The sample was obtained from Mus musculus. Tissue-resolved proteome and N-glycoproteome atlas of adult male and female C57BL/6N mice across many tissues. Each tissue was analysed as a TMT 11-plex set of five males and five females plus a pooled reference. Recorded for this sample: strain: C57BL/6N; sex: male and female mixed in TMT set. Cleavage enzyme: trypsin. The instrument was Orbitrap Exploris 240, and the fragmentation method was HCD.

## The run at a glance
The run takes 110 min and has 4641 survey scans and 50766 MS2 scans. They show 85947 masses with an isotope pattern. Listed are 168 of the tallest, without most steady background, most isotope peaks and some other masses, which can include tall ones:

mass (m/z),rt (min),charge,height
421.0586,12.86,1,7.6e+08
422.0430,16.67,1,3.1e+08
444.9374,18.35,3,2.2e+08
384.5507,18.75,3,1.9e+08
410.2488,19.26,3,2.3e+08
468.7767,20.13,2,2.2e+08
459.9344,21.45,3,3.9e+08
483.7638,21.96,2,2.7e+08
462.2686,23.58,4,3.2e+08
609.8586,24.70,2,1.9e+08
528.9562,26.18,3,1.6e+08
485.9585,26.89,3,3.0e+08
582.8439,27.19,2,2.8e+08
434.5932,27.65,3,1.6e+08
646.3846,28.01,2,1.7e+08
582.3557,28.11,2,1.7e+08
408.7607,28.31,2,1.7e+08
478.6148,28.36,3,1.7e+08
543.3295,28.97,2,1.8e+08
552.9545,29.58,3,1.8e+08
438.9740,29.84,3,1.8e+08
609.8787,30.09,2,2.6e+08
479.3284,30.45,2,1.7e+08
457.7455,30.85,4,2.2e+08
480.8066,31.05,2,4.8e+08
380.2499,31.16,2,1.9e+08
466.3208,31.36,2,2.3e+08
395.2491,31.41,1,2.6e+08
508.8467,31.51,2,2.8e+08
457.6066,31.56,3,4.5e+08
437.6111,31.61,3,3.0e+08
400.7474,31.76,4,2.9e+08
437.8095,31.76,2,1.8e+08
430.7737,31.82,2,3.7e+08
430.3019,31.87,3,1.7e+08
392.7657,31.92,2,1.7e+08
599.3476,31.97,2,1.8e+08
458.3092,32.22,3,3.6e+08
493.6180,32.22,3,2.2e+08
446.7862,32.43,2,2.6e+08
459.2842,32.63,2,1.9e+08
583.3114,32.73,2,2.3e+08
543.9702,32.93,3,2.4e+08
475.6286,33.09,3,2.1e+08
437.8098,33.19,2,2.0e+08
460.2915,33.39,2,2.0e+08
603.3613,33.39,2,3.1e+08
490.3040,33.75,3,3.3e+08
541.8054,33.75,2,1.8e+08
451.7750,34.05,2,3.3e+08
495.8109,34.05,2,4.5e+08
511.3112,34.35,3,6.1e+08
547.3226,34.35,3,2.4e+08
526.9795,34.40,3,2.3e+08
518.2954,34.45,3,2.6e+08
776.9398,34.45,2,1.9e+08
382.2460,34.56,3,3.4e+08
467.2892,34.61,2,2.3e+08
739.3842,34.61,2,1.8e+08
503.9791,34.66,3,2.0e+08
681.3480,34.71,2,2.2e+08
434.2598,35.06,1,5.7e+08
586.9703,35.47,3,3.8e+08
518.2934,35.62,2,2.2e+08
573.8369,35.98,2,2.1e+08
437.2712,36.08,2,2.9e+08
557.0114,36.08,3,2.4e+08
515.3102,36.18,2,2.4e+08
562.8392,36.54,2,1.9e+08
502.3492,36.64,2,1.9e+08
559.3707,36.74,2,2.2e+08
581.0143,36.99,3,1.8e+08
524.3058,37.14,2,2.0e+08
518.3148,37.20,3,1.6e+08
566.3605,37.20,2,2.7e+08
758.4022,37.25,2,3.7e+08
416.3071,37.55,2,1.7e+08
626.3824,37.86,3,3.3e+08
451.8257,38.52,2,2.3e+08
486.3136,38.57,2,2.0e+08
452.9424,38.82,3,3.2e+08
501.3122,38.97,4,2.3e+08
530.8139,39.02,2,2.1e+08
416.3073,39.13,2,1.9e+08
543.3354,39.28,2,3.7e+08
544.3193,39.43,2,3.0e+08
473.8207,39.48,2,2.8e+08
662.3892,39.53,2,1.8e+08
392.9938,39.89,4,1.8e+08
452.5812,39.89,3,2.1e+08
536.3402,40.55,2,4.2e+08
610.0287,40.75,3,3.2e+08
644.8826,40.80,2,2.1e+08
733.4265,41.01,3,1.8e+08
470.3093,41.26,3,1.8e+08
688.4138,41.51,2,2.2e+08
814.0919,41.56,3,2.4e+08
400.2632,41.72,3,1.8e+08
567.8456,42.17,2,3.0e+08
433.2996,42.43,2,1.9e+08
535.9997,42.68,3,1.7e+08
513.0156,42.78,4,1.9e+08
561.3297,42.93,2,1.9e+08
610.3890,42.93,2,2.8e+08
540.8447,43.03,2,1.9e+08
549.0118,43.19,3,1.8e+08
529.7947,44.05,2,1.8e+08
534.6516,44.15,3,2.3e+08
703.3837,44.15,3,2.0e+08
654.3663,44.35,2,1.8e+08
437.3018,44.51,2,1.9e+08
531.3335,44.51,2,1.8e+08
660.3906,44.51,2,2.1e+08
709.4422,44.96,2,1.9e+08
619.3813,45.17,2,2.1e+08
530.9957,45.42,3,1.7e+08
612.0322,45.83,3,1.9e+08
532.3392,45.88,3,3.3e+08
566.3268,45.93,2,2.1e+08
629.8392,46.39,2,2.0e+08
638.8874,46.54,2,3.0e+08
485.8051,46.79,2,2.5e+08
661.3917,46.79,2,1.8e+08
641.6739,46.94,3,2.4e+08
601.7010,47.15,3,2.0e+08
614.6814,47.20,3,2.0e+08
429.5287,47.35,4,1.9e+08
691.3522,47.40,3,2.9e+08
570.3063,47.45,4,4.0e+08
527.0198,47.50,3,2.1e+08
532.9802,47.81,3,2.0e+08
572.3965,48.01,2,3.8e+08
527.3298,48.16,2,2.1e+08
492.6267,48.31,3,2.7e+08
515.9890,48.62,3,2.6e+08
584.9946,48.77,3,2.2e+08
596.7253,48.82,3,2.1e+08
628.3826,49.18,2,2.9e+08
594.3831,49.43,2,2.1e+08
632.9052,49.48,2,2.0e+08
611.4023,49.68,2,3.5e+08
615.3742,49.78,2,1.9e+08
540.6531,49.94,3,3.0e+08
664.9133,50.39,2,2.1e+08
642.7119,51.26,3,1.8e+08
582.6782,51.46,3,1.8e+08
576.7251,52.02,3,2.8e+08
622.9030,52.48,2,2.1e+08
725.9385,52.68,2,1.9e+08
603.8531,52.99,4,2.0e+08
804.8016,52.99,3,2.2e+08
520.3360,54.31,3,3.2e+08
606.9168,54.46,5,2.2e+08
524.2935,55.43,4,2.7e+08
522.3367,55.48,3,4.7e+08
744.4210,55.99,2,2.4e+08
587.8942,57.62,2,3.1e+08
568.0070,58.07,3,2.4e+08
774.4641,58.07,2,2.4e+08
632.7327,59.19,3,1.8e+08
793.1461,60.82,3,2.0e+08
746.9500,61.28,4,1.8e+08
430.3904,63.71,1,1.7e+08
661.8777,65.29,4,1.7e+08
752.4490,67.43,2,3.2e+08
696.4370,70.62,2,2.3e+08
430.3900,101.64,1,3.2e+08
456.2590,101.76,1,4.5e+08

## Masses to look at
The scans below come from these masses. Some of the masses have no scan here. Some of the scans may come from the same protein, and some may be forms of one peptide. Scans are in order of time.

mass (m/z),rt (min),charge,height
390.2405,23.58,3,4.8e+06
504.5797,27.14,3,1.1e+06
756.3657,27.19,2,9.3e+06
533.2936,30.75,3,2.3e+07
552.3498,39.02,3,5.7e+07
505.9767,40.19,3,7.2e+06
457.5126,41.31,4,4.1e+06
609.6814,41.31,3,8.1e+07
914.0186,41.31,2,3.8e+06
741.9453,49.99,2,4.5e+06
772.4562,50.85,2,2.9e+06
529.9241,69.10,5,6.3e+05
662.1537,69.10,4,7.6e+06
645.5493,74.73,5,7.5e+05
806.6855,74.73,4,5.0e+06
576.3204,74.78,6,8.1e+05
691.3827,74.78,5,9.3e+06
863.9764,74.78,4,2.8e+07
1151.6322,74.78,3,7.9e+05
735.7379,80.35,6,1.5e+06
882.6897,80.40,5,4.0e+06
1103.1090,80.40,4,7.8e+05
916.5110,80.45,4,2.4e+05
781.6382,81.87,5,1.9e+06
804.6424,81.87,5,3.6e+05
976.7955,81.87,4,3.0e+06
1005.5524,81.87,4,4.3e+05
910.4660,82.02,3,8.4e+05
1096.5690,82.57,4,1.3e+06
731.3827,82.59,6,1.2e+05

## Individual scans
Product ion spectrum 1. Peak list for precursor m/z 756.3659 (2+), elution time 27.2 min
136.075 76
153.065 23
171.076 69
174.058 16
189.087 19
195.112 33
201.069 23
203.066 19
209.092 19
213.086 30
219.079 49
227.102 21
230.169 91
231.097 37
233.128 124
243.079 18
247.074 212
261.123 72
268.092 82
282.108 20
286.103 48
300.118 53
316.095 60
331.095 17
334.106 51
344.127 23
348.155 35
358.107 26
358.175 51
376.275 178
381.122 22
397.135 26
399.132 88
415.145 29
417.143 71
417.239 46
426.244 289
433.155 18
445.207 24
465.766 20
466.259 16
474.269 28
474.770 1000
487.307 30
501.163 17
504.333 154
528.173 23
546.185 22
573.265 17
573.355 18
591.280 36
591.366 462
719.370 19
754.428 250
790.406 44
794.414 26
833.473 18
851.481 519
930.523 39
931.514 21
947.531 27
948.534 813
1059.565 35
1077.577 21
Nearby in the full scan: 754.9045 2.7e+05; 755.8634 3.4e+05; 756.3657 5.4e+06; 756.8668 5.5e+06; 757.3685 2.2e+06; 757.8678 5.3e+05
Best hit: MDSTEPPYSQK[+229.1629] (confidence 0.99)
Identified fragments: {"y6++": 474.77, "y6+": 948.53, "y5+": 851.48, "y3+": 591.37, "y5++": 426.24, "y4+": 754.43, "b2+": 247.07, "y1+": 376.28, "y2+": 504.33, "internal-PY-CO": 233.13, "intact tag": 230.17, "immonium Y": 136.08, "internal-PY": 261.12, "b4-H2O+": 417.14, "internal-ST-H2O": 171.08, "b3-H2O+": 316.10, "b3+": 334.11, "internal-PPY": 358.18, "a2+": 219.08, "y5-H2O++": 417.24, "y6-H2O+": 930.52, "internal-TE": 231.10, "y7-H2O+": 1059.57, "internal-PYS": 348.16, "internal-PP": 195.11, "y2-NH3+": 487.31, "internal-TE-H2O": 213.09, "internal-PPYS": 445.21, "b5-H2O+": 546.19, "y6-NH3+": 931.51, "internal-EP": 227.10, "y7+": 1077.58, "y6-H2O++": 465.77, "internal-EP-H2O": 209.09, "internal-DS": 203.07, "internal-ST": 189.09, "y3-H2O+": 573.36, "internal-DSTE": 433.16, "y5-H2O+": 833.47, "internal-PPYSQ": 573.27, "y6-NH3++": 466.26}

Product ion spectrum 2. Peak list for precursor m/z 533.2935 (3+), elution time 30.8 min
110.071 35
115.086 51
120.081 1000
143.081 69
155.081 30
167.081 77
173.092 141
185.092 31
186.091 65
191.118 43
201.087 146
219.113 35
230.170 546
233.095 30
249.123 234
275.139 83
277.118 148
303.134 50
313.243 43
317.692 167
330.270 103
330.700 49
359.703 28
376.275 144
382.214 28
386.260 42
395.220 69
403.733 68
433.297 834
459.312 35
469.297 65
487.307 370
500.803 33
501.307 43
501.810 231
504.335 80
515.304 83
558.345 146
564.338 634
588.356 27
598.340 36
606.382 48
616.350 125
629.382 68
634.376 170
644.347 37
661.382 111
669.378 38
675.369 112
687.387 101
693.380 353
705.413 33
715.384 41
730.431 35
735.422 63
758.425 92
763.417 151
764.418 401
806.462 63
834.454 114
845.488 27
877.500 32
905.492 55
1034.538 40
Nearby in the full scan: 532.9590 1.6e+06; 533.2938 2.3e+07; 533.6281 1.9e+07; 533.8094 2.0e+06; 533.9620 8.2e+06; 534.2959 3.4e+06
Best hit: FEK[+229.1629]EAAEMGK[+229.1629] (confidence 0.99)
Identified fragments: {"immonium F": 120.08, "y2+": 433.30, "y3+": 564.34, "intact tag": 230.17, "y5+": 764.42, "internal-EK[+229.1629]": 487.31, "y4+": 693.38, "a2+": 249.12, "b3+": 634.38, "b3++": 317.69, "b4+": 763.42, "b2+": 277.12, "internal-EA": 201.09, "internal-K[+229.1629]EA": 558.35, "y1+": 376.28, "internal-EA-CO": 173.09, "internal-EK[+229.1629]E": 616.35, "b5+": 834.45, "y4-H2O+": 675.37, "y8++": 661.38, "internal-EK[+229.1629]EA": 687.39, "internal-AA": 143.08, "internal-K[+229.1629]EAA": 629.38, "internal-EK[+229.1629]-H2O": 469.30, "a5+": 806.46, "a4+": 735.42, "b6+": 905.49, "internal-AA-CO": 115.09, "a3+": 606.38, "b7+": 1034.54, "internal-EK[+229.1629]E-H2O": 598.34, "internal-EK[+229.1629]-CO": 459.31, "a6+": 877.50, "b4++": 382.21}

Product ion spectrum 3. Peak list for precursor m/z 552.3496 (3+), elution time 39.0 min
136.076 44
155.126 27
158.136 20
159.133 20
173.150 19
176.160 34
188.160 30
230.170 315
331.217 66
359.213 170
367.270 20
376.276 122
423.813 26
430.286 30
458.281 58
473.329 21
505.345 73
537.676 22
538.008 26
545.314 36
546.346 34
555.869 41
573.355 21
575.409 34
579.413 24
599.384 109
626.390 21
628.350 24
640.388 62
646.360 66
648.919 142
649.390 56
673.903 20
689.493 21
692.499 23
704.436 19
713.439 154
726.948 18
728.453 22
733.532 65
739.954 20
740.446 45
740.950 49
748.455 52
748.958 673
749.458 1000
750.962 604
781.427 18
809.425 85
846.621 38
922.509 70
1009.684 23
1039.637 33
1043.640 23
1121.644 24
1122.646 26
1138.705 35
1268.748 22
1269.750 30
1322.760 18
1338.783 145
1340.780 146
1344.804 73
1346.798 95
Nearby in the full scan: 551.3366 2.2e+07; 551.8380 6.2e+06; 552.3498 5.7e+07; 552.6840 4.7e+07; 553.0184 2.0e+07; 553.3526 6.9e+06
Best hit: [+229.1629]-EVSTYIK[+229.1629]K[+229.1629] (confidence 0.99)
Identified fragments: {"intact tag": 230.17, "b1+": 359.21, "y7++": 648.92, "y1+": 376.28, "y6++": 599.38, "b5+": 809.43, "y4++": 505.35, "b6+": 922.51, "a1+": 331.22, "b4+": 646.36, "y2+": 733.53, "b7++": 640.39, "b2+": 458.28, "immonium Y": 136.08, "y5++": 555.87, "y3+": 846.62, "b3+": 545.31, "prec-H2O+++": 546.35, "a2+": 430.29, "y3++": 423.81, "b4-H2O+": 628.35, "y4+": 1009.68, "y2++": 367.27, "a5+": 781.43}

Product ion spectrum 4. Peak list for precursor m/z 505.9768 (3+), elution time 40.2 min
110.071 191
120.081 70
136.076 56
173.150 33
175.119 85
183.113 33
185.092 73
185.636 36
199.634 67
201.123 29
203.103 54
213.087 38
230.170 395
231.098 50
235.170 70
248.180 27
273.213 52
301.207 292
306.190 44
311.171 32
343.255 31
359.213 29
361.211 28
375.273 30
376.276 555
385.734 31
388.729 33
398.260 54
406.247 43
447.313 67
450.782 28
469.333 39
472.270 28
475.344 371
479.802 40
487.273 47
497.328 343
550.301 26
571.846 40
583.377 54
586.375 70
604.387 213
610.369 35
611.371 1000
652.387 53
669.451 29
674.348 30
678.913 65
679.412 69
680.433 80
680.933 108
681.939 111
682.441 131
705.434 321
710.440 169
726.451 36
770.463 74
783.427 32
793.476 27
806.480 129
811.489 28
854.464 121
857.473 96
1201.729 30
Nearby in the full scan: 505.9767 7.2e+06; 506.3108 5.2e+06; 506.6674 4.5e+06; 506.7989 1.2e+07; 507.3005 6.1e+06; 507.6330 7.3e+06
Best hit: [+229.1629]-APVNVTTEVK[+229.1629] (confidence 0.99)
Identified fragments: {"b4+": 611.37, "y1+": 376.28, "intact tag": 230.17, "y2+": 475.34, "b3+": 497.33, "y4+": 705.43, "b1+": 301.21, "y3+": 604.39, "b5+": 710.44, "a5+": 682.44, "y5+": 806.48, "internal-TT-H2O": 185.09, "y3-H2O+": 586.38, "a4+": 583.38, "b2+": 398.26, "internal-TT": 203.10, "a1+": 273.21, "internal-TE": 231.10, "a3+": 469.33, "internal-TE-H2O": 213.09, "internal-VT-H2O": 183.11, "internal-PVN": 311.17, "internal-VT": 201.12, "b6+": 811.49, "b6-H2O+": 793.48}

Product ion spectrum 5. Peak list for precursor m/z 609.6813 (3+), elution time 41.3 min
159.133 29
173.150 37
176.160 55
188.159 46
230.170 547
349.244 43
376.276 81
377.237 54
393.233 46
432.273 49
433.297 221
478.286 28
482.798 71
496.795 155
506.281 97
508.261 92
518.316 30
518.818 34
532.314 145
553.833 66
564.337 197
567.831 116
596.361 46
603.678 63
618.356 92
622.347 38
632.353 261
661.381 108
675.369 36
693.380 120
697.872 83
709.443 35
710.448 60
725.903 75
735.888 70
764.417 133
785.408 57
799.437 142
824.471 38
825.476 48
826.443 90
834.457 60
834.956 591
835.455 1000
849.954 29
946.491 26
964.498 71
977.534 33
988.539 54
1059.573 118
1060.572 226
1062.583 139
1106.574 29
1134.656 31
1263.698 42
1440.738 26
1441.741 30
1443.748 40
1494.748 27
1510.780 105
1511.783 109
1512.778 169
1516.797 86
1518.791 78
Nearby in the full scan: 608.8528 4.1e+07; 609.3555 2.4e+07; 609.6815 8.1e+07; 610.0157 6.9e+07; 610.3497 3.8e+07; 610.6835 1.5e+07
Against scan 2, this peptide measures about 229.16 Da heavier. The peaks in common include scan 2's y1+, y2+, y3+, y4+, y5+ and y8++. Moved by the same mass, divided by the ion's charge: that scan's b2+ to 506.28, b3++ to 432.27, b4++ to 496.80, b6+ to 1134.66, b7+ to 1263.70.
Best hit: [+229.1629]-FEK[+229.1629]EAAEMGK[+229.1629] (confidence 0.99)
Identified fragments: {"y6+": 835.46, "intact tag": 230.17, "b7++": 632.35, "y2+": 433.30, "y3+": 564.34, "b4++": 496.80, "b5++": 532.31, "y5+": 764.42, "y4+": 693.38, "b6++": 567.83, "y8++": 661.38, "b2+": 506.28, "b8++": 697.87, "y1+": 376.28, "y9++": 725.90, "y7+": 964.50, "prec-H2O+++": 603.68, "b1+": 377.24, "b3++": 432.27, "a1+": 349.24, "b7+": 1263.70, "y4-H2O+": 675.37, "b6+": 1134.66, "a2+": 478.29, "y7-H2O+": 946.49}

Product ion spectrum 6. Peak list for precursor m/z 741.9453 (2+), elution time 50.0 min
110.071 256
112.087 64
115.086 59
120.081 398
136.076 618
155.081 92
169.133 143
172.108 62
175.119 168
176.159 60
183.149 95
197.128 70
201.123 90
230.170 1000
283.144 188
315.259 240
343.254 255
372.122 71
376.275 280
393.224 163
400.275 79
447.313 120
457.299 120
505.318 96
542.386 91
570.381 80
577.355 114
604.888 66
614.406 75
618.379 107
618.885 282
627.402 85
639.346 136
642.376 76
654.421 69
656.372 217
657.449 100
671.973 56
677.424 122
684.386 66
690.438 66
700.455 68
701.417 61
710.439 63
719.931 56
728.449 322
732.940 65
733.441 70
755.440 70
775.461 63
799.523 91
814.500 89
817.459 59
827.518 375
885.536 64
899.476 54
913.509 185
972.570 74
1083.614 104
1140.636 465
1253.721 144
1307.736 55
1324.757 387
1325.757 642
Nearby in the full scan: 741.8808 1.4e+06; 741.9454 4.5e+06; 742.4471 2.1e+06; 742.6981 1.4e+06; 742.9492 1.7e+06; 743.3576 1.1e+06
Best hit: [+229.1629]-IGGIGTVPVGRVE (confidence 0.99)
Identified fragments: {"intact tag": 230.17, "y12+": 1140.64, "b7+": 827.52, "b6+": 728.45, "b11++": 618.89, "b1+": 343.25, "a1+": 315.26, "y6+": 656.37, "y9+": 913.51, "y6-NH3+": 639.35, "b3+": 457.30, "y11+": 1083.61, "a7+": 799.52, "a4+": 542.39, "b5+": 627.40, "b4+": 570.38, "b2+": 400.28, "prec-H2O++ isotope": 733.44, "y7+": 755.44, "a6+": 700.46, "prec-H2O++": 732.94, "immonium R-NH3": 112.09, "b6-H2O+": 710.44}

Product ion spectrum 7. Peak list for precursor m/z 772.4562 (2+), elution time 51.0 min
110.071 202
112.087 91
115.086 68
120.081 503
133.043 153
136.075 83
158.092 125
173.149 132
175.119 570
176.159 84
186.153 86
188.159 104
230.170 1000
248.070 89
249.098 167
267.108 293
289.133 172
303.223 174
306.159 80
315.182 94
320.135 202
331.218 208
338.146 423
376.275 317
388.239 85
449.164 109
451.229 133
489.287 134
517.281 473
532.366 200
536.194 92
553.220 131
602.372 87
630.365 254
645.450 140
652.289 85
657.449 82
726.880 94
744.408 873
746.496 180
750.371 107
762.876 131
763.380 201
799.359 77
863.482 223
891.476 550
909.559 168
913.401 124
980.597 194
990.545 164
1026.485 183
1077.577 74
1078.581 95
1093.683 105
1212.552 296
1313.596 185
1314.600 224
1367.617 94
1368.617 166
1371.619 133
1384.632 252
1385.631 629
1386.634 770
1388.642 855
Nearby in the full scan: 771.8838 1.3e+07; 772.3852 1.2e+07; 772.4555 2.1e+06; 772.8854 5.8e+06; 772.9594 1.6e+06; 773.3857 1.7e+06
Best hit: EHALLAYTLGVK[+229.1629] (confidence 0.99)
Identified fragments: {"intact tag": 230.17, "b3+": 338.15, "y1+": 376.28, "b2+": 267.11, "immonium H": 110.07, "b3-H2O+": 320.14, "y3+": 532.37, "y7+": 980.60, "y5+": 746.50, "y6+": 909.56, "b2-H2O+": 249.10, "y4+": 645.45, "b4+": 451.23, "y8+": 1093.68, "immonium Y": 136.08}

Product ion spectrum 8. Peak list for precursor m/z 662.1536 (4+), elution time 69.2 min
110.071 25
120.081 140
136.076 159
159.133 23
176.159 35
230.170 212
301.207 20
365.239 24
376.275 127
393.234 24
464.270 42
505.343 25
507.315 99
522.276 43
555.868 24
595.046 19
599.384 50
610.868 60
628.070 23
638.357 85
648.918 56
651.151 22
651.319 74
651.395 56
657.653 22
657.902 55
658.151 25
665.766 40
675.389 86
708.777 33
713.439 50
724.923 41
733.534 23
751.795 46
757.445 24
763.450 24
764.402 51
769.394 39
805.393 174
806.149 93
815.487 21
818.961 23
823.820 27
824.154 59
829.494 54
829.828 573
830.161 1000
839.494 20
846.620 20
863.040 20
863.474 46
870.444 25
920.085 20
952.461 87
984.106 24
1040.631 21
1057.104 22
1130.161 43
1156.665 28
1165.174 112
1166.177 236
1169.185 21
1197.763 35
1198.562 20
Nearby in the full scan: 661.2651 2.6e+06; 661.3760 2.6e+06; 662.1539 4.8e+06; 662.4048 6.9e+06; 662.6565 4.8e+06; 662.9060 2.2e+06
Compared with scan 3, the neutral mass is about 990.56 Da heavier. Shared peaks include scan 3's y1+, y2+, y3+, y4++, y5++, y6++ and y7++.
Best hit: [+229.1629]-YEEIVK[+229.1629]EVSTYIK[+229.1629]K[+229.1629] (confidence 0.99)
Identified fragments: {"intact tag": 230.17, "immonium Y": 136.08, "y1+": 376.28, "b7++": 675.39, "b3+": 651.32, "b6++": 610.87, "y7++": 648.92, "prec-NH3++++": 657.90, "b4+": 764.40, "y8++": 713.44, "y6++": 599.38, "y13+++": 751.80, "b5+": 863.47, "b2+": 522.28, "b8++": 724.92, "y11+++": 665.77, "y6+": 1197.76, "y12+++": 708.78, "prec-NH3++++ isotope": 658.15, "y4++": 505.34, "b1+": 393.23, "a1+": 365.24, "b13+++": 757.45, "y5++": 555.87, "y2+": 733.53, "b10++": 818.96, "y10+++": 628.07, "prec-H2O++++": 657.65, "y3+": 846.62, "y9+++": 595.05}
Probable second peptide in the scan: [+229.1629]-AYPEDFYTMMMK[+229.1629] (3+), giving b2+ 464.27, y2+ 507.32, y3+ 638.36, y4+ 769.39, b5+ 805.39, y5+ 870.44, b6+ 952.46

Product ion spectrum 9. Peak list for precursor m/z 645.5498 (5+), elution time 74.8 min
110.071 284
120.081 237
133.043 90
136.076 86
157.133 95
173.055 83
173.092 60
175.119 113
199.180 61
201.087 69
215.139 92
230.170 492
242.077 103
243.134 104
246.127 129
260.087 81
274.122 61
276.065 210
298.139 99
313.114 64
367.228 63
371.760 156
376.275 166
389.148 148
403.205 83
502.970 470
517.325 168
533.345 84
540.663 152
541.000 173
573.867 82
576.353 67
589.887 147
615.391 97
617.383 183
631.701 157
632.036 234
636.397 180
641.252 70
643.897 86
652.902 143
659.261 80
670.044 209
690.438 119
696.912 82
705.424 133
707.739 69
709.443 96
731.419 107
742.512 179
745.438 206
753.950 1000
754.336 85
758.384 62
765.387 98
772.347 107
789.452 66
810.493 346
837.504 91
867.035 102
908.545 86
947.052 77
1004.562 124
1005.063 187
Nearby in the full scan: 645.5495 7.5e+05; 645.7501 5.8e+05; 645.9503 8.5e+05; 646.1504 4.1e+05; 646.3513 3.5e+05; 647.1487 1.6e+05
Best hit: DGSASGTTLLEALDC[+57.0215]ILPPTRPTDK[+229.1629]PLR (confidence 0.90)
Identified fragments: {"y11++": 753.95, "intact tag": 230.17, "y11+++": 502.97, "y12++": 810.49, "y14+++ isotope": 632.04, "internal-DC[+57.0215]": 276.07, "y15+++": 670.04, "y11-NH3++": 745.44, "y15++ isotope": 1005.06, "y4+": 742.51, "y12+++ isotope": 541.00, "y14+++": 631.70, "y4++": 371.76, "y12+++": 540.66, "internal-LDC[+57.0215]": 389.15, "y10++": 705.42, "internal-C[+57.0215]I-CO": 246.13, "y15++": 1004.56, "y1+": 175.12, "b9-H2O+": 772.35, "y17+++": 731.42, "internal-LE": 243.13, "b3-H2O+": 242.08, "y13++": 867.04, "internal-TL": 215.14, "immonium C(cam)": 133.04, "b2+": 173.06, "y10-NH3++": 696.91, "b3+": 260.09, "b8-H2O+": 659.26, "y14++": 947.05, "internal-EA": 201.09, "y16+++": 707.74, "b4-H2O+": 313.11, "internal-C[+57.0215]I": 274.12, "internal-EA-CO": 173.09}

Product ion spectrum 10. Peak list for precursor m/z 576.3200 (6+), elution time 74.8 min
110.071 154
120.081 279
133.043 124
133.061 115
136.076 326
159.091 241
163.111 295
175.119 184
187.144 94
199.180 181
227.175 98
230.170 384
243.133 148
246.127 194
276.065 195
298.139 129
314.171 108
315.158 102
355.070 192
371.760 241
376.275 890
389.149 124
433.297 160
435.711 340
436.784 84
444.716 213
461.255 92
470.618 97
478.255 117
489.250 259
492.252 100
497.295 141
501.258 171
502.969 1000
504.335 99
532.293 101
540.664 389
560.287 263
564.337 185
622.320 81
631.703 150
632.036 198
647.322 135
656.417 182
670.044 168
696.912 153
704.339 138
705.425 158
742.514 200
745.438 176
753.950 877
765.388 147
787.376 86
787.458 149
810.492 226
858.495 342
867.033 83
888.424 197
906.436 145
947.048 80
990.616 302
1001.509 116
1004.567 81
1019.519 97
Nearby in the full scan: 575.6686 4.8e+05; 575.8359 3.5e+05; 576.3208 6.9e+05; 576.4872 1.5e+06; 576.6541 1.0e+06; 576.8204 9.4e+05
Relative to scan 9, the neutral mass is about 229.16 Da heavier. Recurring here: scan 9's y11+++, y12++, y12+++, y13++, y14++, y14+++, y15++ and y15+++. Shifted by that mass: scan 9's b3+ to 489.25.
Best hit: [+229.1629]-DGSASGTTLLEALDC[+57.0215]ILPPTRPTDK[+229.1629]PLR (confidence 0.99)
Identified fragments: {"y11+++": 502.97, "y11++": 753.95, "y12+++": 540.66, "intact tag": 230.17, "b4+": 560.29, "b3+": 489.25, "y4++": 371.76, "y12++": 810.49, "y4+": 742.51, "y14+++ isotope": 632.04, "b8-H2O+": 888.42, "internal-DC[+57.0215]": 276.07, "y1+": 175.12, "internal-LL-CO": 199.18, "y11-NH3++": 745.44, "y15+++": 670.04, "y10++": 705.43, "y10-NH3++": 696.91, "y14+++": 631.70, "internal-LE": 243.13, "b8+": 906.44, "b6+": 704.34, "b5+": 647.32, "internal-LDC[+57.0215]": 389.15, "immonium C(cam)": 133.04, "b9-H2O+": 1001.51, "internal-LEA": 314.17, "a4+": 532.29, "internal-LL": 227.18, "b9+": 1019.52, "y10+++": 470.62, "a3+": 461.26, "b7-H2O+": 787.38, "y13++": 867.03, "y15++": 1004.57, "y14++": 947.05}

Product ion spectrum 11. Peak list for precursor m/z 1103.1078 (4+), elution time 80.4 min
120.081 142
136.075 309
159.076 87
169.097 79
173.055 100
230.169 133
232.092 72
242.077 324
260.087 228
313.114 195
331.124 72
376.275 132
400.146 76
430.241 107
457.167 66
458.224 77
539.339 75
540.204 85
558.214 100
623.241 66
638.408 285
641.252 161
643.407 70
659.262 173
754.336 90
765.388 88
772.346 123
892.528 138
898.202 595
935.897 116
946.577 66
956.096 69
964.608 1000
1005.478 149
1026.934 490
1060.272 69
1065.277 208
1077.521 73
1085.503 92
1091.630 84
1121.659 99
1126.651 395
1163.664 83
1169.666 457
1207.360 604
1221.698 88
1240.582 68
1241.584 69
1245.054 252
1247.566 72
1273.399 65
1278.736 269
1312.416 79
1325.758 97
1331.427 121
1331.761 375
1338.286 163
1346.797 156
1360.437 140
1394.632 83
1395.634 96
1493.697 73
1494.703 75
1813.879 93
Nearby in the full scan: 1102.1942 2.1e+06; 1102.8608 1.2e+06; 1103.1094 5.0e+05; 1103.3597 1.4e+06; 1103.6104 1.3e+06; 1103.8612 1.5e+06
Relative to scan 9, the neutral mass is about 1185.69 Da heavier. Shared peaks include that scan's b2+ and b3+. Moved by the same mass, divided by the ion's charge: scan 9's y4++ to 964.61 (y12++ here), y11++ to 1346.80 (y19++ here), y11+++ to 898.20 (y19+++ here), y12+++ to 935.90 (y20+++ here), y14+++ to 1026.93 (y22+++ here).
Best hit: DGSASGTTLLEALDC[+57.0215]ILPPTRPTDK[+229.1629]PLRLPLQDVYK[+229.1629] (confidence 0.99)
Identified fragments: {"y12++": 964.61, "y27+++": 1207.36, "y19+++": 898.20, "y22+++": 1026.93, "y26+++": 1169.67, "y25+++": 1126.65, "y31+++ isotope": 1331.76, "b3-H2O+": 242.08, "immonium Y": 136.08, "y3+": 638.41, "y29+++": 1278.74, "y28+++": 1245.05, "b3+": 260.09, "y23+++": 1065.28, "b4-H2O+": 313.11, "b8-H2O+": 659.26, "y19-NH3++": 1338.29, "y19++": 1346.80, "y32+++": 1360.44, "intact tag": 230.17, "y1+": 376.28, "b9-H2O+": 772.35, "y31+++": 1331.43, "y20+++": 935.90, "b2+": 173.06, "b7-H2O+": 558.21, "b12-H2O+": 1085.50, "internal-SA": 159.08, "y7+": 1091.63, "y30+++": 1312.42, "b5-H2O+": 400.15, "y2+": 539.34, "b4+": 331.12, "a3+": 232.09, "y12+++": 643.41, "y12-NH3++": 956.10, "b6-H2O+": 457.17}

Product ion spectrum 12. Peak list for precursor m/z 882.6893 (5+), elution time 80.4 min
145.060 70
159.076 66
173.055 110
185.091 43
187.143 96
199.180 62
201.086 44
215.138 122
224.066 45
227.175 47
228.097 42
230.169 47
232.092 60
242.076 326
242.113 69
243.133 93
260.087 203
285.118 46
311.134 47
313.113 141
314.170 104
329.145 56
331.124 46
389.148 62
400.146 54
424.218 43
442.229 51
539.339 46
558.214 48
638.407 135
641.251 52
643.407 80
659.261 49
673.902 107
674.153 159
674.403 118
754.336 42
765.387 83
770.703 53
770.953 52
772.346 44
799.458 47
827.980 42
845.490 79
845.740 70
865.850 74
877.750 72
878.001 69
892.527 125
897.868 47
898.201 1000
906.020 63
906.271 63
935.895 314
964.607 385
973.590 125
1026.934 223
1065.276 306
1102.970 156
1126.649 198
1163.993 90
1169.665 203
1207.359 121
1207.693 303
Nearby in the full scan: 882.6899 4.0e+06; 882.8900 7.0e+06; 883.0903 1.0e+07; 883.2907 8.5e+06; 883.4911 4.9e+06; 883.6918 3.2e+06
Same neutral mass as scan 11, at another charge and at about the same time. Shared peaks include scan 11's y12+++, y19+++, y20+++, y22+++, y23+++, y25+++, y26+++ and y27+++.
Best hit: DGSASGTTLLEALDC[+57.0215]ILPPTRPTDK[+229.1629]PLRLPLQDVYK[+229.1629] (confidence 0.90)
Identified fragments: {"y19+++": 898.20, "y12++": 964.61, "b3-H2O+": 242.08, "y20+++": 935.90, "y23+++": 1065.28, "y27+++ isotope": 1207.69, "y22+++": 1026.93, "y26+++": 1169.67, "b3+": 260.09, "y25+++": 1126.65, "y24+++": 1102.97, "b4-H2O+": 313.11, "y3+": 638.41, "y21+++": 973.59, "internal-TL": 215.14, "y27+++": 1207.36, "b2+": 173.06, "internal-LEA": 314.17, "internal-TL-CO": 187.14, "internal-LE": 243.13, "y12+++": 643.41, "y18+++": 865.85, "a2+": 145.06, "internal-SA": 159.08, "internal-LL-CO": 199.18, "internal-LDC[+57.0215]": 389.15, "a3+": 232.09, "b5-H2O+": 400.15, "b8-H2O+": 659.26, "b7-H2O+": 558.21, "internal-LL": 227.18, "intact tag": 230.17, "b4+": 331.12, "y2+": 539.34, "b9-H2O+": 772.35, "internal-EA": 201.09}

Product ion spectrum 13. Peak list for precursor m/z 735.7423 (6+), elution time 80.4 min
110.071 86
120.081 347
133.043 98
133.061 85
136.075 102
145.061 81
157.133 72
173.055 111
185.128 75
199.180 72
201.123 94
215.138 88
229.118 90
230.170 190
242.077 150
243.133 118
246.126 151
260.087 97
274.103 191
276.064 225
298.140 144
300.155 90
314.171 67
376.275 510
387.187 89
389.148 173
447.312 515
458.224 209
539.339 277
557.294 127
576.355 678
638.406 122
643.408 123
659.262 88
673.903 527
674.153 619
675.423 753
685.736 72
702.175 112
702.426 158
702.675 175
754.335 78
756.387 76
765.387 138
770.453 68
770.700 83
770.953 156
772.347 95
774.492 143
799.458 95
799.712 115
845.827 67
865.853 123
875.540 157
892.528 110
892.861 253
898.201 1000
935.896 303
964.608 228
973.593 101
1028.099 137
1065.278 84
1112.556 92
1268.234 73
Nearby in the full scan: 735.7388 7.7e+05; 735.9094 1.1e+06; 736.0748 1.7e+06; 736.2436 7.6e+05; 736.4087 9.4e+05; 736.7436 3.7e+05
Same neutral mass as scan 12, at another charge and at about the same time. Shared peaks include scan 12's y3+, y12++, y12+++, y18+++, y19+++, y20+++, y21+++ and y23+++.
Best hit: DGSASGTTLLEALDC[+57.0215]ILPPTRPTDK[+229.1629]PLRLPLQDVYK[+229.1629] (confidence 0.90)
Identified fragments: {"y19+++": 898.20, "y1+": 376.28, "y20+++": 935.90, "y2+": 539.34, "y12++": 964.61, "intact tag": 230.17, "internal-LDC[+57.0215]": 389.15, "b3-H2O+": 242.08, "y18+++": 865.85, "y12+++": 643.41, "y3+": 638.41, "b2+": 173.06, "immonium Y": 136.08, "y21+++": 973.59, "immonium C(cam)": 133.04, "b3+": 260.09, "b9-H2O+": 772.35, "internal-ALD": 300.16, "b8-H2O+": 659.26, "y23+++": 1065.28, "a2+": 145.06, "internal-LEA": 314.17}

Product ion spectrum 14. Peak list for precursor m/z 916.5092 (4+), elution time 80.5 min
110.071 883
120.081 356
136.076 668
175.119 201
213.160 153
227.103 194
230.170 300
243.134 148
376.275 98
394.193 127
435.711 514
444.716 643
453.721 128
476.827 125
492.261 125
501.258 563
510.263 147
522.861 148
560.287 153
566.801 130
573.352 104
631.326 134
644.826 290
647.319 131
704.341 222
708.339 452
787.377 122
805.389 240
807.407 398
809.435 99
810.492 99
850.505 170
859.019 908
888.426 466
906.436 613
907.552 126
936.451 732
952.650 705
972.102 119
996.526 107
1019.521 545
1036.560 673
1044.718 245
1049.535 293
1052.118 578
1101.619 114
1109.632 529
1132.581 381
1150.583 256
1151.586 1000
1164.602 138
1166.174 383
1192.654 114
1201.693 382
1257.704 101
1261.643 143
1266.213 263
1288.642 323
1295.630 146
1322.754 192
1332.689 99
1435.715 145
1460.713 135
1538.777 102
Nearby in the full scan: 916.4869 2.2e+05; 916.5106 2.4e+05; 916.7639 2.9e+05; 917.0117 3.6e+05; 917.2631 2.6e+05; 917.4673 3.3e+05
Against scan 10, the neutral mass is about 210.13 Da heavier. The peaks in common include that scan's b4+, b5+, b6+, b8+ and b9+. Moved by the same mass, divided by the ion's charge: that scan's y4+ to 952.65 (y6+ here), y4++ to 476.83 (y6++ here), y10++ to 810.49 (y12++ here), y11++ to 859.02 (y13++ here), y13++ to 972.10 (y15++ here).
Best hit: [+229.1629]-DGSASGTTLLEALDC[+57.0215]ILPPTRPTDK[+229.1629]PLRLP (confidence 0.99)
Identified fragments: {"y13++": 859.02, "y6+": 952.65, "b8+": 906.44, "y16++": 1052.12, "b9+": 1019.52, "y17++": 1109.63, "b8-H2O+": 888.43, "y18++": 1166.17, "y19++": 1201.69, "intact tag": 230.17, "y20++": 1266.21, "b7+": 805.39, "b6+": 704.34, "y21++": 1322.75, "y13-NH3++": 850.51, "b4+": 560.29, "b11+": 1261.64, "b5+": 647.32, "y6++": 476.83, "b7-H2O+": 787.38, "y15++": 972.10, "y20-NH3++": 1257.70, "b12+": 1332.69, "y12++": 810.49}

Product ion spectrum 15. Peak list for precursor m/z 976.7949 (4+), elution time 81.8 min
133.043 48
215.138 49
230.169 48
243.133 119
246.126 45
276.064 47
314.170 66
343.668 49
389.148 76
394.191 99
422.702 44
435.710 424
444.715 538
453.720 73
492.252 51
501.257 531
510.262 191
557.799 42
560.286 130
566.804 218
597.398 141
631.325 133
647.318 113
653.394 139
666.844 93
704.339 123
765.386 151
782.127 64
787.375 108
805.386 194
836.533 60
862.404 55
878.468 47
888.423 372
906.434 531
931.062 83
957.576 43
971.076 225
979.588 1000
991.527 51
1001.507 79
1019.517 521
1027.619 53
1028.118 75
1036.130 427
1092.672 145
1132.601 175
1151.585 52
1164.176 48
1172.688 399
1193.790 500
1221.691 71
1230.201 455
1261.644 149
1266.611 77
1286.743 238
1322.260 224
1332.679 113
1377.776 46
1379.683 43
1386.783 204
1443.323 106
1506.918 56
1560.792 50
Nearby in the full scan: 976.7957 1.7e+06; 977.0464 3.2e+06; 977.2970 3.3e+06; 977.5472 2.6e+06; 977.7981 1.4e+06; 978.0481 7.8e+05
Compared with scan 14, the neutral mass is about 241.14 Da heavier. Recurring here: that scan's b4+, b5+, b6+, b7+, b8+, b9+, b11+ and b12+. Shifted by that mass, divided by the ion's charge: that scan's y6+ to 1193.79 (y8+ here), y6++ to 597.40 (y8++ here), y12++ to 931.06 (y14++ here), y13++ to 979.59 (y15++ here), y15++ to 1092.67 (y17++ here).
Best hit: [+229.1629]-DGSASGTTLLEALDC[+57.0215]ILPPTRPTDK[+229.1629]PLRLPLQ (confidence 0.99)
Identified fragments: {"y15++": 979.59, "b8+": 906.43, "b9+": 1019.52, "y8+": 1193.79, "y19++": 1230.20, "y16++": 1036.13, "y18++": 1172.69, "b8-H2O+": 888.42, "y20++": 1286.74, "y15-NH3++": 971.08, "y21++": 1322.26, "y22++": 1386.78, "b7+": 805.39, "b10+": 1132.60, "b11+": 1261.64, "y17++": 1092.67, "y8++": 597.40, "y15+++": 653.39, "b4+": 560.29, "b6+": 704.34, "y2-NH3+": 243.13, "b12+": 1332.68, "b5+": 647.32, "b7-H2O+": 787.38, "y23++": 1443.32, "y14++": 931.06, "b9-H2O+": 1001.51, "internal-LDC[+57.0215]": 389.15, "y16-NH3++ isotope": 1028.12, "y19-NH3++": 1221.69, "internal-LEA": 314.17, "y18+++": 782.13, "y7+": 836.53, "y11+": 1506.92, "y16-NH3++": 1027.62, "a9+": 991.53, "b14+": 1560.79, "internal-TL": 215.14, "y18-NH3++": 1164.18, "immonium C(cam)": 133.04, "intact tag": 230.17, "internal-DC[+57.0215]": 276.06, "y22-H2O++": 1377.78}

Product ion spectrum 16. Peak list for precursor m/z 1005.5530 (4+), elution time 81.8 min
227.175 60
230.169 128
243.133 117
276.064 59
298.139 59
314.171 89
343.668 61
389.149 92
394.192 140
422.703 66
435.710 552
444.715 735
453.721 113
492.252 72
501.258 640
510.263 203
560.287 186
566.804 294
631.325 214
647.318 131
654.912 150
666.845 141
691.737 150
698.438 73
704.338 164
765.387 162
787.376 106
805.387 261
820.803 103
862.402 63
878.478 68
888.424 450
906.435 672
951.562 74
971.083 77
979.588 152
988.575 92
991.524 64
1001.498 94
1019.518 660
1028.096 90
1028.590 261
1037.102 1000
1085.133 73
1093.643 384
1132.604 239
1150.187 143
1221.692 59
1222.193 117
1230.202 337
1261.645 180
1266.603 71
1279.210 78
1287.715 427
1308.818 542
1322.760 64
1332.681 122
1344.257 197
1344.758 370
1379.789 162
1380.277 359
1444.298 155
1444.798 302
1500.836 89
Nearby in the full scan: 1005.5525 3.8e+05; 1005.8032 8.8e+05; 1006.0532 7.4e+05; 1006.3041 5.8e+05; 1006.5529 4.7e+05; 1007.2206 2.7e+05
Relative to scan 15, the neutral mass is about 115.03 Da heavier. The two peak together, so the shorter may have broken off the longer in the ion source. Recurring here: scan 15's b5+, b6+, b7+, b8+, b9+, b10+, b11+ and b12+. Shifted by that mass, divided by the ion's charge: scan 15's y7+ to 951.56 (y8+ here), y8+ to 1308.82 (y9+ here), y8++ to 654.91 (y9++ here), y14++ to 988.58 (y15++ here), y15++ to 1037.10 (y16++ here).
Best hit: [+229.1629]-DGSASGTTLLEALDC[+57.0215]ILPPTRPTDK[+229.1629]PLRLPLQD (confidence 0.99)
Identified fragments: {"y16++": 1037.10, "b8+": 906.44, "b9+": 1019.52, "y9+": 1308.82, "b8-H2O+": 888.42, "y20++": 1287.72, "y17++": 1093.64, "y21++ isotope": 1344.76, "y19++": 1230.20, "y23++ isotope": 1444.80, "b7+": 805.39, "y16-NH3++": 1028.59, "b10+": 1132.60, "y21++": 1344.26, "b4+": 560.29, "b11+": 1261.65, "b6+": 704.34, "y23++": 1444.30, "y16+++": 691.74, "y9++": 654.91, "y18++": 1150.19, "b5+": 647.32, "intact tag": 230.17, "b12+": 1332.68, "y19-NH3++ isotope": 1222.19, "internal-LE": 243.13, "b7-H2O+": 787.38, "y15++": 988.58, "internal-LDC[+57.0215]": 389.15, "y16-H2O++": 1028.10, "internal-LEA": 314.17, "y24++": 1500.84, "y20-NH3++": 1279.21, "y8+": 951.56, "y17-NH3++": 1085.13, "a9+": 991.52, "internal-LL": 227.18, "internal-DC[+57.0215]": 276.06, "y19-NH3++": 1221.69}

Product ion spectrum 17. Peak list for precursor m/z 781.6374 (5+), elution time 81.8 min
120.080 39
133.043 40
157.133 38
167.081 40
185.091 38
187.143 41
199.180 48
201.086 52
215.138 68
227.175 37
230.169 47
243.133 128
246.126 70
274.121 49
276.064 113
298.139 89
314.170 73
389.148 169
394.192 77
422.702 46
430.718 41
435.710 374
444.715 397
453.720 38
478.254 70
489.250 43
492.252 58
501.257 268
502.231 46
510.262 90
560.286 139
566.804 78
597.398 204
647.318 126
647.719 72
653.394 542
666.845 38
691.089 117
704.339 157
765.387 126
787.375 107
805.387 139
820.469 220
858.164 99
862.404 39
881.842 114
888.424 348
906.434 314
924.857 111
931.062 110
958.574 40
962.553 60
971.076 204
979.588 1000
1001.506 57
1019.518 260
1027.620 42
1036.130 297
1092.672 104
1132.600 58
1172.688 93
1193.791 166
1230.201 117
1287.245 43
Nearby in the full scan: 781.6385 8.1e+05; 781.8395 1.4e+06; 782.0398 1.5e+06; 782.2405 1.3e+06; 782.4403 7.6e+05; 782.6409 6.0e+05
The same neutral mass as scan 15, in a different charge state and at about the same time. The peaks in common include that scan's y8++, y14++, y15++, y15+++, y16++, y17++, y18++ and y19++.
Best hit: [+229.1629]-DGSASGTTLLEALDC[+57.0215]ILPPTRPTDK[+229.1629]PLRLPLQ (confidence 0.99)
Identified fragments: {"y15++": 979.59, "y15+++": 653.39, "b8-H2O+": 888.42, "b8+": 906.43, "y16++": 1036.13, "b9+": 1019.52, "y19+++": 820.47, "y8++": 597.40, "y15-NH3++": 971.08, "internal-LDC[+57.0215]": 389.15, "y8+": 1193.79, "b6+": 704.34, "b7+": 805.39, "b4+": 560.29, "y2-NH3+": 243.13, "b5+": 647.32, "y16+++": 691.09, "y19++": 1230.20, "y21+++": 881.84, "internal-DC[+57.0215]": 276.06, "y22+++": 924.86, "y14++": 931.06, "b7-H2O+": 787.38, "y17++": 1092.67, "y20+++": 858.16, "y18++": 1172.69, "internal-LEA": 314.17, "internal-C[+57.0215]I-CO": 246.13, "internal-TL": 215.14, "y23+++": 962.55, "b10+": 1132.60, "b9-H2O+": 1001.51, "internal-EA": 201.09, "internal-C[+57.0215]I": 274.12, "internal-LL-CO": 199.18, "intact tag": 230.17, "internal-LDC[+57.0215]I": 502.23, "b3+": 489.25, "y16-NH3++": 1027.62, "internal-TL-CO": 187.14, "immonium C(cam)": 133.04, "internal-LL": 227.18}

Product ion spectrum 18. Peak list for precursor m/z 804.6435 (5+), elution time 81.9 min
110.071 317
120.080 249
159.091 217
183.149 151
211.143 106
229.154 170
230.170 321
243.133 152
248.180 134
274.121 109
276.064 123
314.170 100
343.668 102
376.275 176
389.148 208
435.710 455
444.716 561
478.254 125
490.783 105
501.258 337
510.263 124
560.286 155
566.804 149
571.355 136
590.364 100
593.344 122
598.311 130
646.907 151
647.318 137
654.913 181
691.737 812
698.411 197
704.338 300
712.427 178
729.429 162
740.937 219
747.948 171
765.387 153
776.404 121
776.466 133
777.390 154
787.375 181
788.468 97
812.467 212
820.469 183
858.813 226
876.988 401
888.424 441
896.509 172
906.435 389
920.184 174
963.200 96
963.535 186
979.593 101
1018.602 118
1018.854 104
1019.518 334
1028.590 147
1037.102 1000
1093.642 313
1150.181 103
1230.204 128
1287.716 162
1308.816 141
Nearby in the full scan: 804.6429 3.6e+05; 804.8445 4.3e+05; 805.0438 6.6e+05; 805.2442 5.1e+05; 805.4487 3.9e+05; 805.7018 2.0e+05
The same neutral mass as scan 16, in a different charge state and at about the same time. The peaks in common include that scan's y9+, y9++, y16++, y16+++, y17++, y18++, y19++ and y20++.
Best hit: [+229.1629]-DGSASGTTLLEALDC[+57.0215]ILPPTRPTDK[+229.1629]PLRLPLQD (confidence 0.99)
Identified fragments: {"y16++": 1037.10, "y16+++": 691.74, "b8-H2O+": 888.42, "b8+": 906.44, "b9+": 1019.52, "intact tag": 230.17, "y17++": 1093.64, "b6+": 704.34, "y20+++": 858.81, "internal-LDC[+57.0215]": 389.15, "y23+++ isotope": 963.54, "y19+++": 820.47, "y9++": 654.91, "b7-H2O+": 787.38, "y10++": 712.43, "y22+++": 920.18, "y21+++": 896.51, "y20++": 1287.72, "y17+++": 729.43, "b4+": 560.29, "internal-LE": 243.13, "internal-LP-CO": 183.15, "y16-NH3++": 1028.59, "y9+": 1308.82, "b5+": 647.32, "y19++": 1230.20, "internal-DC[+57.0215]": 276.06, "internal-C[+57.0215]I": 274.12, "internal-LP": 211.14, "y18++": 1150.18, "internal-LEA": 314.17, "y23+++": 963.20}

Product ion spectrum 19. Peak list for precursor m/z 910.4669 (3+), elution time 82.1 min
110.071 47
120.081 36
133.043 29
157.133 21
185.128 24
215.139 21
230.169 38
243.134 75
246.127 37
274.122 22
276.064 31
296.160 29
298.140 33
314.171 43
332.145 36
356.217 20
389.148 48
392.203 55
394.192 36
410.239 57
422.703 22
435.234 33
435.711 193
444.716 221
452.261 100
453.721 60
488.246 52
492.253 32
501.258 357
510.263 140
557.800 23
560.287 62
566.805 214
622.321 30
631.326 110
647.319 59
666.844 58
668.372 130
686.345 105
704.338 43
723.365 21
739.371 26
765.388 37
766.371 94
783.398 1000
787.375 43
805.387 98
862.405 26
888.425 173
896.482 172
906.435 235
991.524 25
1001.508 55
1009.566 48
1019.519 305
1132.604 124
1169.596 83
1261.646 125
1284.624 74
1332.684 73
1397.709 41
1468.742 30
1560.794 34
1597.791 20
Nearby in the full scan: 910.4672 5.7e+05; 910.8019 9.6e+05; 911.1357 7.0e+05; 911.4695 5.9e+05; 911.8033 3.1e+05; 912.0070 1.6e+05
Against scan 10, this peptide measures about 723.50 Da lighter. The peaks in common include scan 10's b4+, b5+, b6+, b8+ and b9+. Moved by the same mass, divided by the ion's charge: that scan's y11++ to 392.20 (y7++ here).
Best hit: [+229.1629]-DGSASGTTLLEALDC[+57.0215]ILPPTRPTD (confidence 0.99)
Identified fragments: {"y7+": 783.40, "b9+": 1019.52, "b8+": 906.44, "b8-H2O+": 888.43, "y8+": 896.48, "b11+": 1261.65, "b10+": 1132.60, "y6+": 686.35, "internal-PPTR": 452.26, "b7+": 805.39, "y7-NH3+": 766.37, "y10+": 1169.60, "internal-LE": 243.13, "y11+": 1284.62, "b12+": 1332.68, "b4+": 560.29, "b5+": 647.32, "y7++": 392.20, "b9-H2O+": 1001.51, "y4+": 488.25, "internal-LDC[+57.0215]": 389.15, "y9+": 1009.57, "b7-H2O+": 787.38, "internal-LEA": 314.17, "b6+": 704.34, "y12+": 1397.71, "intact tag": 230.17, "y7-H2O+": 765.39, "internal-C[+57.0215]I-CO": 246.13, "y3+": 332.15, "b14+": 1560.79, "internal-DC[+57.0215]": 276.06, "y13+": 1468.74, "immonium C(cam)": 133.04, "internal-PPT": 296.16, "a9+": 991.52, "internal-AL": 185.13, "internal-C[+57.0215]I": 274.12, "internal-TL": 215.14, "internal-AL-CO": 157.13, "internal-LLE": 356.22, "y14+": 1597.79}

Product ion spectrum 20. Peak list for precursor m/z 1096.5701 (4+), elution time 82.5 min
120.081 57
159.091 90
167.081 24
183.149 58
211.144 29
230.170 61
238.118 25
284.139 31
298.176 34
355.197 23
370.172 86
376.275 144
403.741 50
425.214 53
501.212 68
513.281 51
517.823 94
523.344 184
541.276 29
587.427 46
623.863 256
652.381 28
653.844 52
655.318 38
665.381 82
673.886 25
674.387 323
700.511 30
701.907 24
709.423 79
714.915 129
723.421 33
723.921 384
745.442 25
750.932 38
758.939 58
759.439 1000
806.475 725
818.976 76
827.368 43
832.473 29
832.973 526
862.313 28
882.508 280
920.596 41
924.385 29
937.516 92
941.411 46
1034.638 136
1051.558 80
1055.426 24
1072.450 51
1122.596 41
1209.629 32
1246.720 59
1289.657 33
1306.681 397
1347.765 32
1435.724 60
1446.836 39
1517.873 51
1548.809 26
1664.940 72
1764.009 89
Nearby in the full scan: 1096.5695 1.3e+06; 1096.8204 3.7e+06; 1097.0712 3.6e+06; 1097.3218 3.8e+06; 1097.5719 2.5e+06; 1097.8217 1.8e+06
Best hit: [+229.1629]-K[+229.1629]IGYNPDTVAFVPISGWNGDNMLEPSANMPWFK[+229.1629] (confidence 0.99)
Identified fragments: {"b10++": 759.44, "y4+": 806.48, "b11++": 832.97, "y9+": 1306.68, "b9++": 723.92, "b8++": 674.39, "b12++": 882.51, "b7++": 623.86, "y2+": 523.34, "y1+": 376.28, "b5+": 1034.64, "b9-H2O++": 714.92, "b5++": 517.82, "y5+": 937.52, "immonium W": 159.09, "b12+": 1764.01, "internal-PSAN": 370.17, "b8-H2O++": 665.38, "y6+": 1051.56, "y3+": 709.42, "b11+": 1664.94, "internal-PSANM": 501.21, "intact tag": 230.17, "y10+": 1435.72, "b7+": 1246.72, "internal-PI-CO": 183.15, "immonium F": 120.08, "y9++": 653.84, "b10+": 1517.87, "y4++": 403.74, "b1+": 587.43, "b4+": 920.60, "y7+": 1122.60, "b9+": 1446.84, "internal-PISGWN": 655.32, "b10-NH3++": 750.93, "internal-PIS": 298.18, "y9-NH3+": 1289.66, "y8+": 1209.63, "b8+": 1347.77, "internal-PW": 284.14, "b2+": 700.51, "internal-PI": 211.14, "internal-PISGW": 541.28, "y11+": 1548.81, "internal-PISG": 355.20}

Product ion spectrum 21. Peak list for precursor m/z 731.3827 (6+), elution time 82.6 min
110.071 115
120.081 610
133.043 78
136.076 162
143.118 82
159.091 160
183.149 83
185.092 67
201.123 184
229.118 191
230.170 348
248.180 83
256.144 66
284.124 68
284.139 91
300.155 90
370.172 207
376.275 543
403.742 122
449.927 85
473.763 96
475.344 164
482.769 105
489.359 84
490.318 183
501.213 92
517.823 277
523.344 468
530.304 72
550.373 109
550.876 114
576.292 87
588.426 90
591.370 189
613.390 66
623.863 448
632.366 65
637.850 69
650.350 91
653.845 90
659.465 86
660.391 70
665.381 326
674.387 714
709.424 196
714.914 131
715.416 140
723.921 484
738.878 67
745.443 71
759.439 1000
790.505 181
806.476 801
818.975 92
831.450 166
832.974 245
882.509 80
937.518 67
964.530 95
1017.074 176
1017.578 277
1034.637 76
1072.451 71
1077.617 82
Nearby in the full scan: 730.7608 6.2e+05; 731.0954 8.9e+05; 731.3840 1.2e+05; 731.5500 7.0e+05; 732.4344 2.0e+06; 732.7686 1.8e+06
The same neutral mass as scan 20, in a different charge state and at about the same time. The peaks in common include that scan's b12++, y1+, y2+, y3+, y4+, y4++, y5+ and y9++.
Best hit: [+229.1629]-K[+229.1629]IGYNPDTVAFVPISGWNGDNMLEPSANMPWFK[+229.1629] (confidence 0.90)
Identified fragments: {"b10++": 759.44, "y4+": 806.48, "b8++": 674.39, "immonium F": 120.08, "y1+": 376.28, "b9++": 723.92, "y2+": 523.34, "b7++": 623.86, "intact tag": 230.17, "b8-H2O++": 665.38, "b5++": 517.82, "b11++": 832.97, "internal-PSAN": 370.17, "y3+": 709.42, "internal-TV": 201.12, "immonium Y": 136.08, "immonium W": 159.09, "b9-H2O++ isotope": 715.42, "b9-H2O++": 714.91, "y4++": 403.74, "internal-PSANM": 501.21, "internal-PW": 284.14, "y9++": 653.85, "b12++": 882.51, "b5+": 1034.64, "y5+": 937.52, "internal-PS": 185.09, "internal-PW-CO": 256.14}

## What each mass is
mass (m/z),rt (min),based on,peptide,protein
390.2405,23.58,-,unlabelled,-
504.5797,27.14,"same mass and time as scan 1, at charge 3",MDSTEPPYSQK[+229.1629],Eef1a1
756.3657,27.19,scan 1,MDSTEPPYSQK[+229.1629],Eef1a1
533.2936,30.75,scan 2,FEK[+229.1629]EAAEMGK[+229.1629],Eef1a1 (or a close relative)
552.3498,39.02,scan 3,[+229.1629]-EVSTYIK[+229.1629]K[+229.1629],Eef1a1
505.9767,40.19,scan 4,[+229.1629]-APVNVTTEVK[+229.1629],Eef1a1
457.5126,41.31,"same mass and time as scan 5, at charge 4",[+229.1629]-FEK[+229.1629]EAAEMGK[+229.1629],Eef1a1 (or a close relative)
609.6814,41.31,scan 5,[+229.1629]-FEK[+229.1629]EAAEMGK[+229.1629],Eef1a1 (or a close relative)
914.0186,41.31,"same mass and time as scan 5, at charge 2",[+229.1629]-FEK[+229.1629]EAAEMGK[+229.1629],Eef1a1 (or a close relative)
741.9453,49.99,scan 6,[+229.1629]-IGGIGTVPVGRVE,Eef1a1 (or a close relative)
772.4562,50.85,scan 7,EHALLAYTLGVK[+229.1629],Eef1a1 (or a close relative)
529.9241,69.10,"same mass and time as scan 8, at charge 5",[+229.1629]-YEEIVK[+229.1629]EVSTYIK[+229.1629]K[+229.1629],Eef1a1
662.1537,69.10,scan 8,[+229.1629]-YEEIVK[+229.1629]EVSTYIK[+229.1629]K[+229.1629],Eef1a1
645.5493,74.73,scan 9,DGSASGTTLLEALDC[+57.0215]ILPPTRPTDK[+229.1629]PLR,Eef1a1
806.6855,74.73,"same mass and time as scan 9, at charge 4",DGSASGTTLLEALDC[+57.0215]ILPPTRPTDK[+229.1629]PLR,Eef1a1
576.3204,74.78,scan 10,[+229.1629]-DGSASGTTLLEALDC[+57.0215]ILPPTRPTDK[+229.1629]PLR,Eef1a1
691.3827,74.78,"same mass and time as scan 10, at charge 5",[+229.1629]-DGSASGTTLLEALDC[+57.0215]ILPPTRPTDK[+229.1629]PLR,Eef1a1
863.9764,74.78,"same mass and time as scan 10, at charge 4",[+229.1629]-DGSASGTTLLEALDC[+57.0215]ILPPTRPTDK[+229.1629]PLR,Eef1a1
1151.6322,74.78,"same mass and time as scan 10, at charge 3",[+229.1629]-DGSASGTTLLEALDC[+57.0215]ILPPTRPTDK[+229.1629]PLR,Eef1a1
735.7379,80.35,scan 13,DGSASGTTLLEALDC[+57.0215]ILPPTRPTDK[+229.1629]PLRLPLQDVYK[+229.1629],Eef1a1
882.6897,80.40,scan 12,DGSASGTTLLEALDC[+57.0215]ILPPTRPTDK[+229.1629]PLRLPLQDVYK[+229.1629],Eef1a1
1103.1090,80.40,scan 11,DGSASGTTLLEALDC[+57.0215]ILPPTRPTDK[+229.1629]PLRLPLQDVYK[+229.1629],Eef1a1
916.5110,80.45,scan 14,[+229.1629]-DGSASGTTLLEALDC[+57.0215]ILPPTRPTDK[+229.1629]PLRLP,Eef1a1
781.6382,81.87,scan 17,[+229.1629]-DGSASGTTLLEALDC[+57.0215]ILPPTRPTDK[+229.1629]PLRLPLQ,Eef1a1
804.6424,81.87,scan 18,[+229.1629]-DGSASGTTLLEALDC[+57.0215]ILPPTRPTDK[+229.1629]PLRLPLQD,Eef1a1
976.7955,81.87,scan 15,[+229.1629]-DGSASGTTLLEALDC[+57.0215]ILPPTRPTDK[+229.1629]PLRLPLQ,Eef1a1
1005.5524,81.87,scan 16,[+229.1629]-DGSASGTTLLEALDC[+57.0215]ILPPTRPTDK[+229.1629]PLRLPLQD,Eef1a1
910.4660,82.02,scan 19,[+229.1629]-DGSASGTTLLEALDC[+57.0215]ILPPTRPTD,Eef1a1
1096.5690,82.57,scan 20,[+229.1629]-K[+229.1629]IGYNPDTVAFVPISGWNGDNMLEPSANMPWFK[+229.1629],Eef1a1
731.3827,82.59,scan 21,[+229.1629]-K[+229.1629]IGYNPDTVAFVPISGWNGDNMLEPSANMPWFK[+229.1629],Eef1a1

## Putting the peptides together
- Scans 1, 2, 3, 4, 5, 6, 7, 8, 9, 10, 11, 12, 13, 14, 15, 16, 17, 18, 19, 20 and 21: 14 peptides of Elongation factor 1-alpha 1 (Eef1a1, P10126). These scans cover residues 42-51, 135-146, 155-165, 167-212, 220-268 and 281-290 of its 462 residues. 3 of the peptides could also come from a close relative.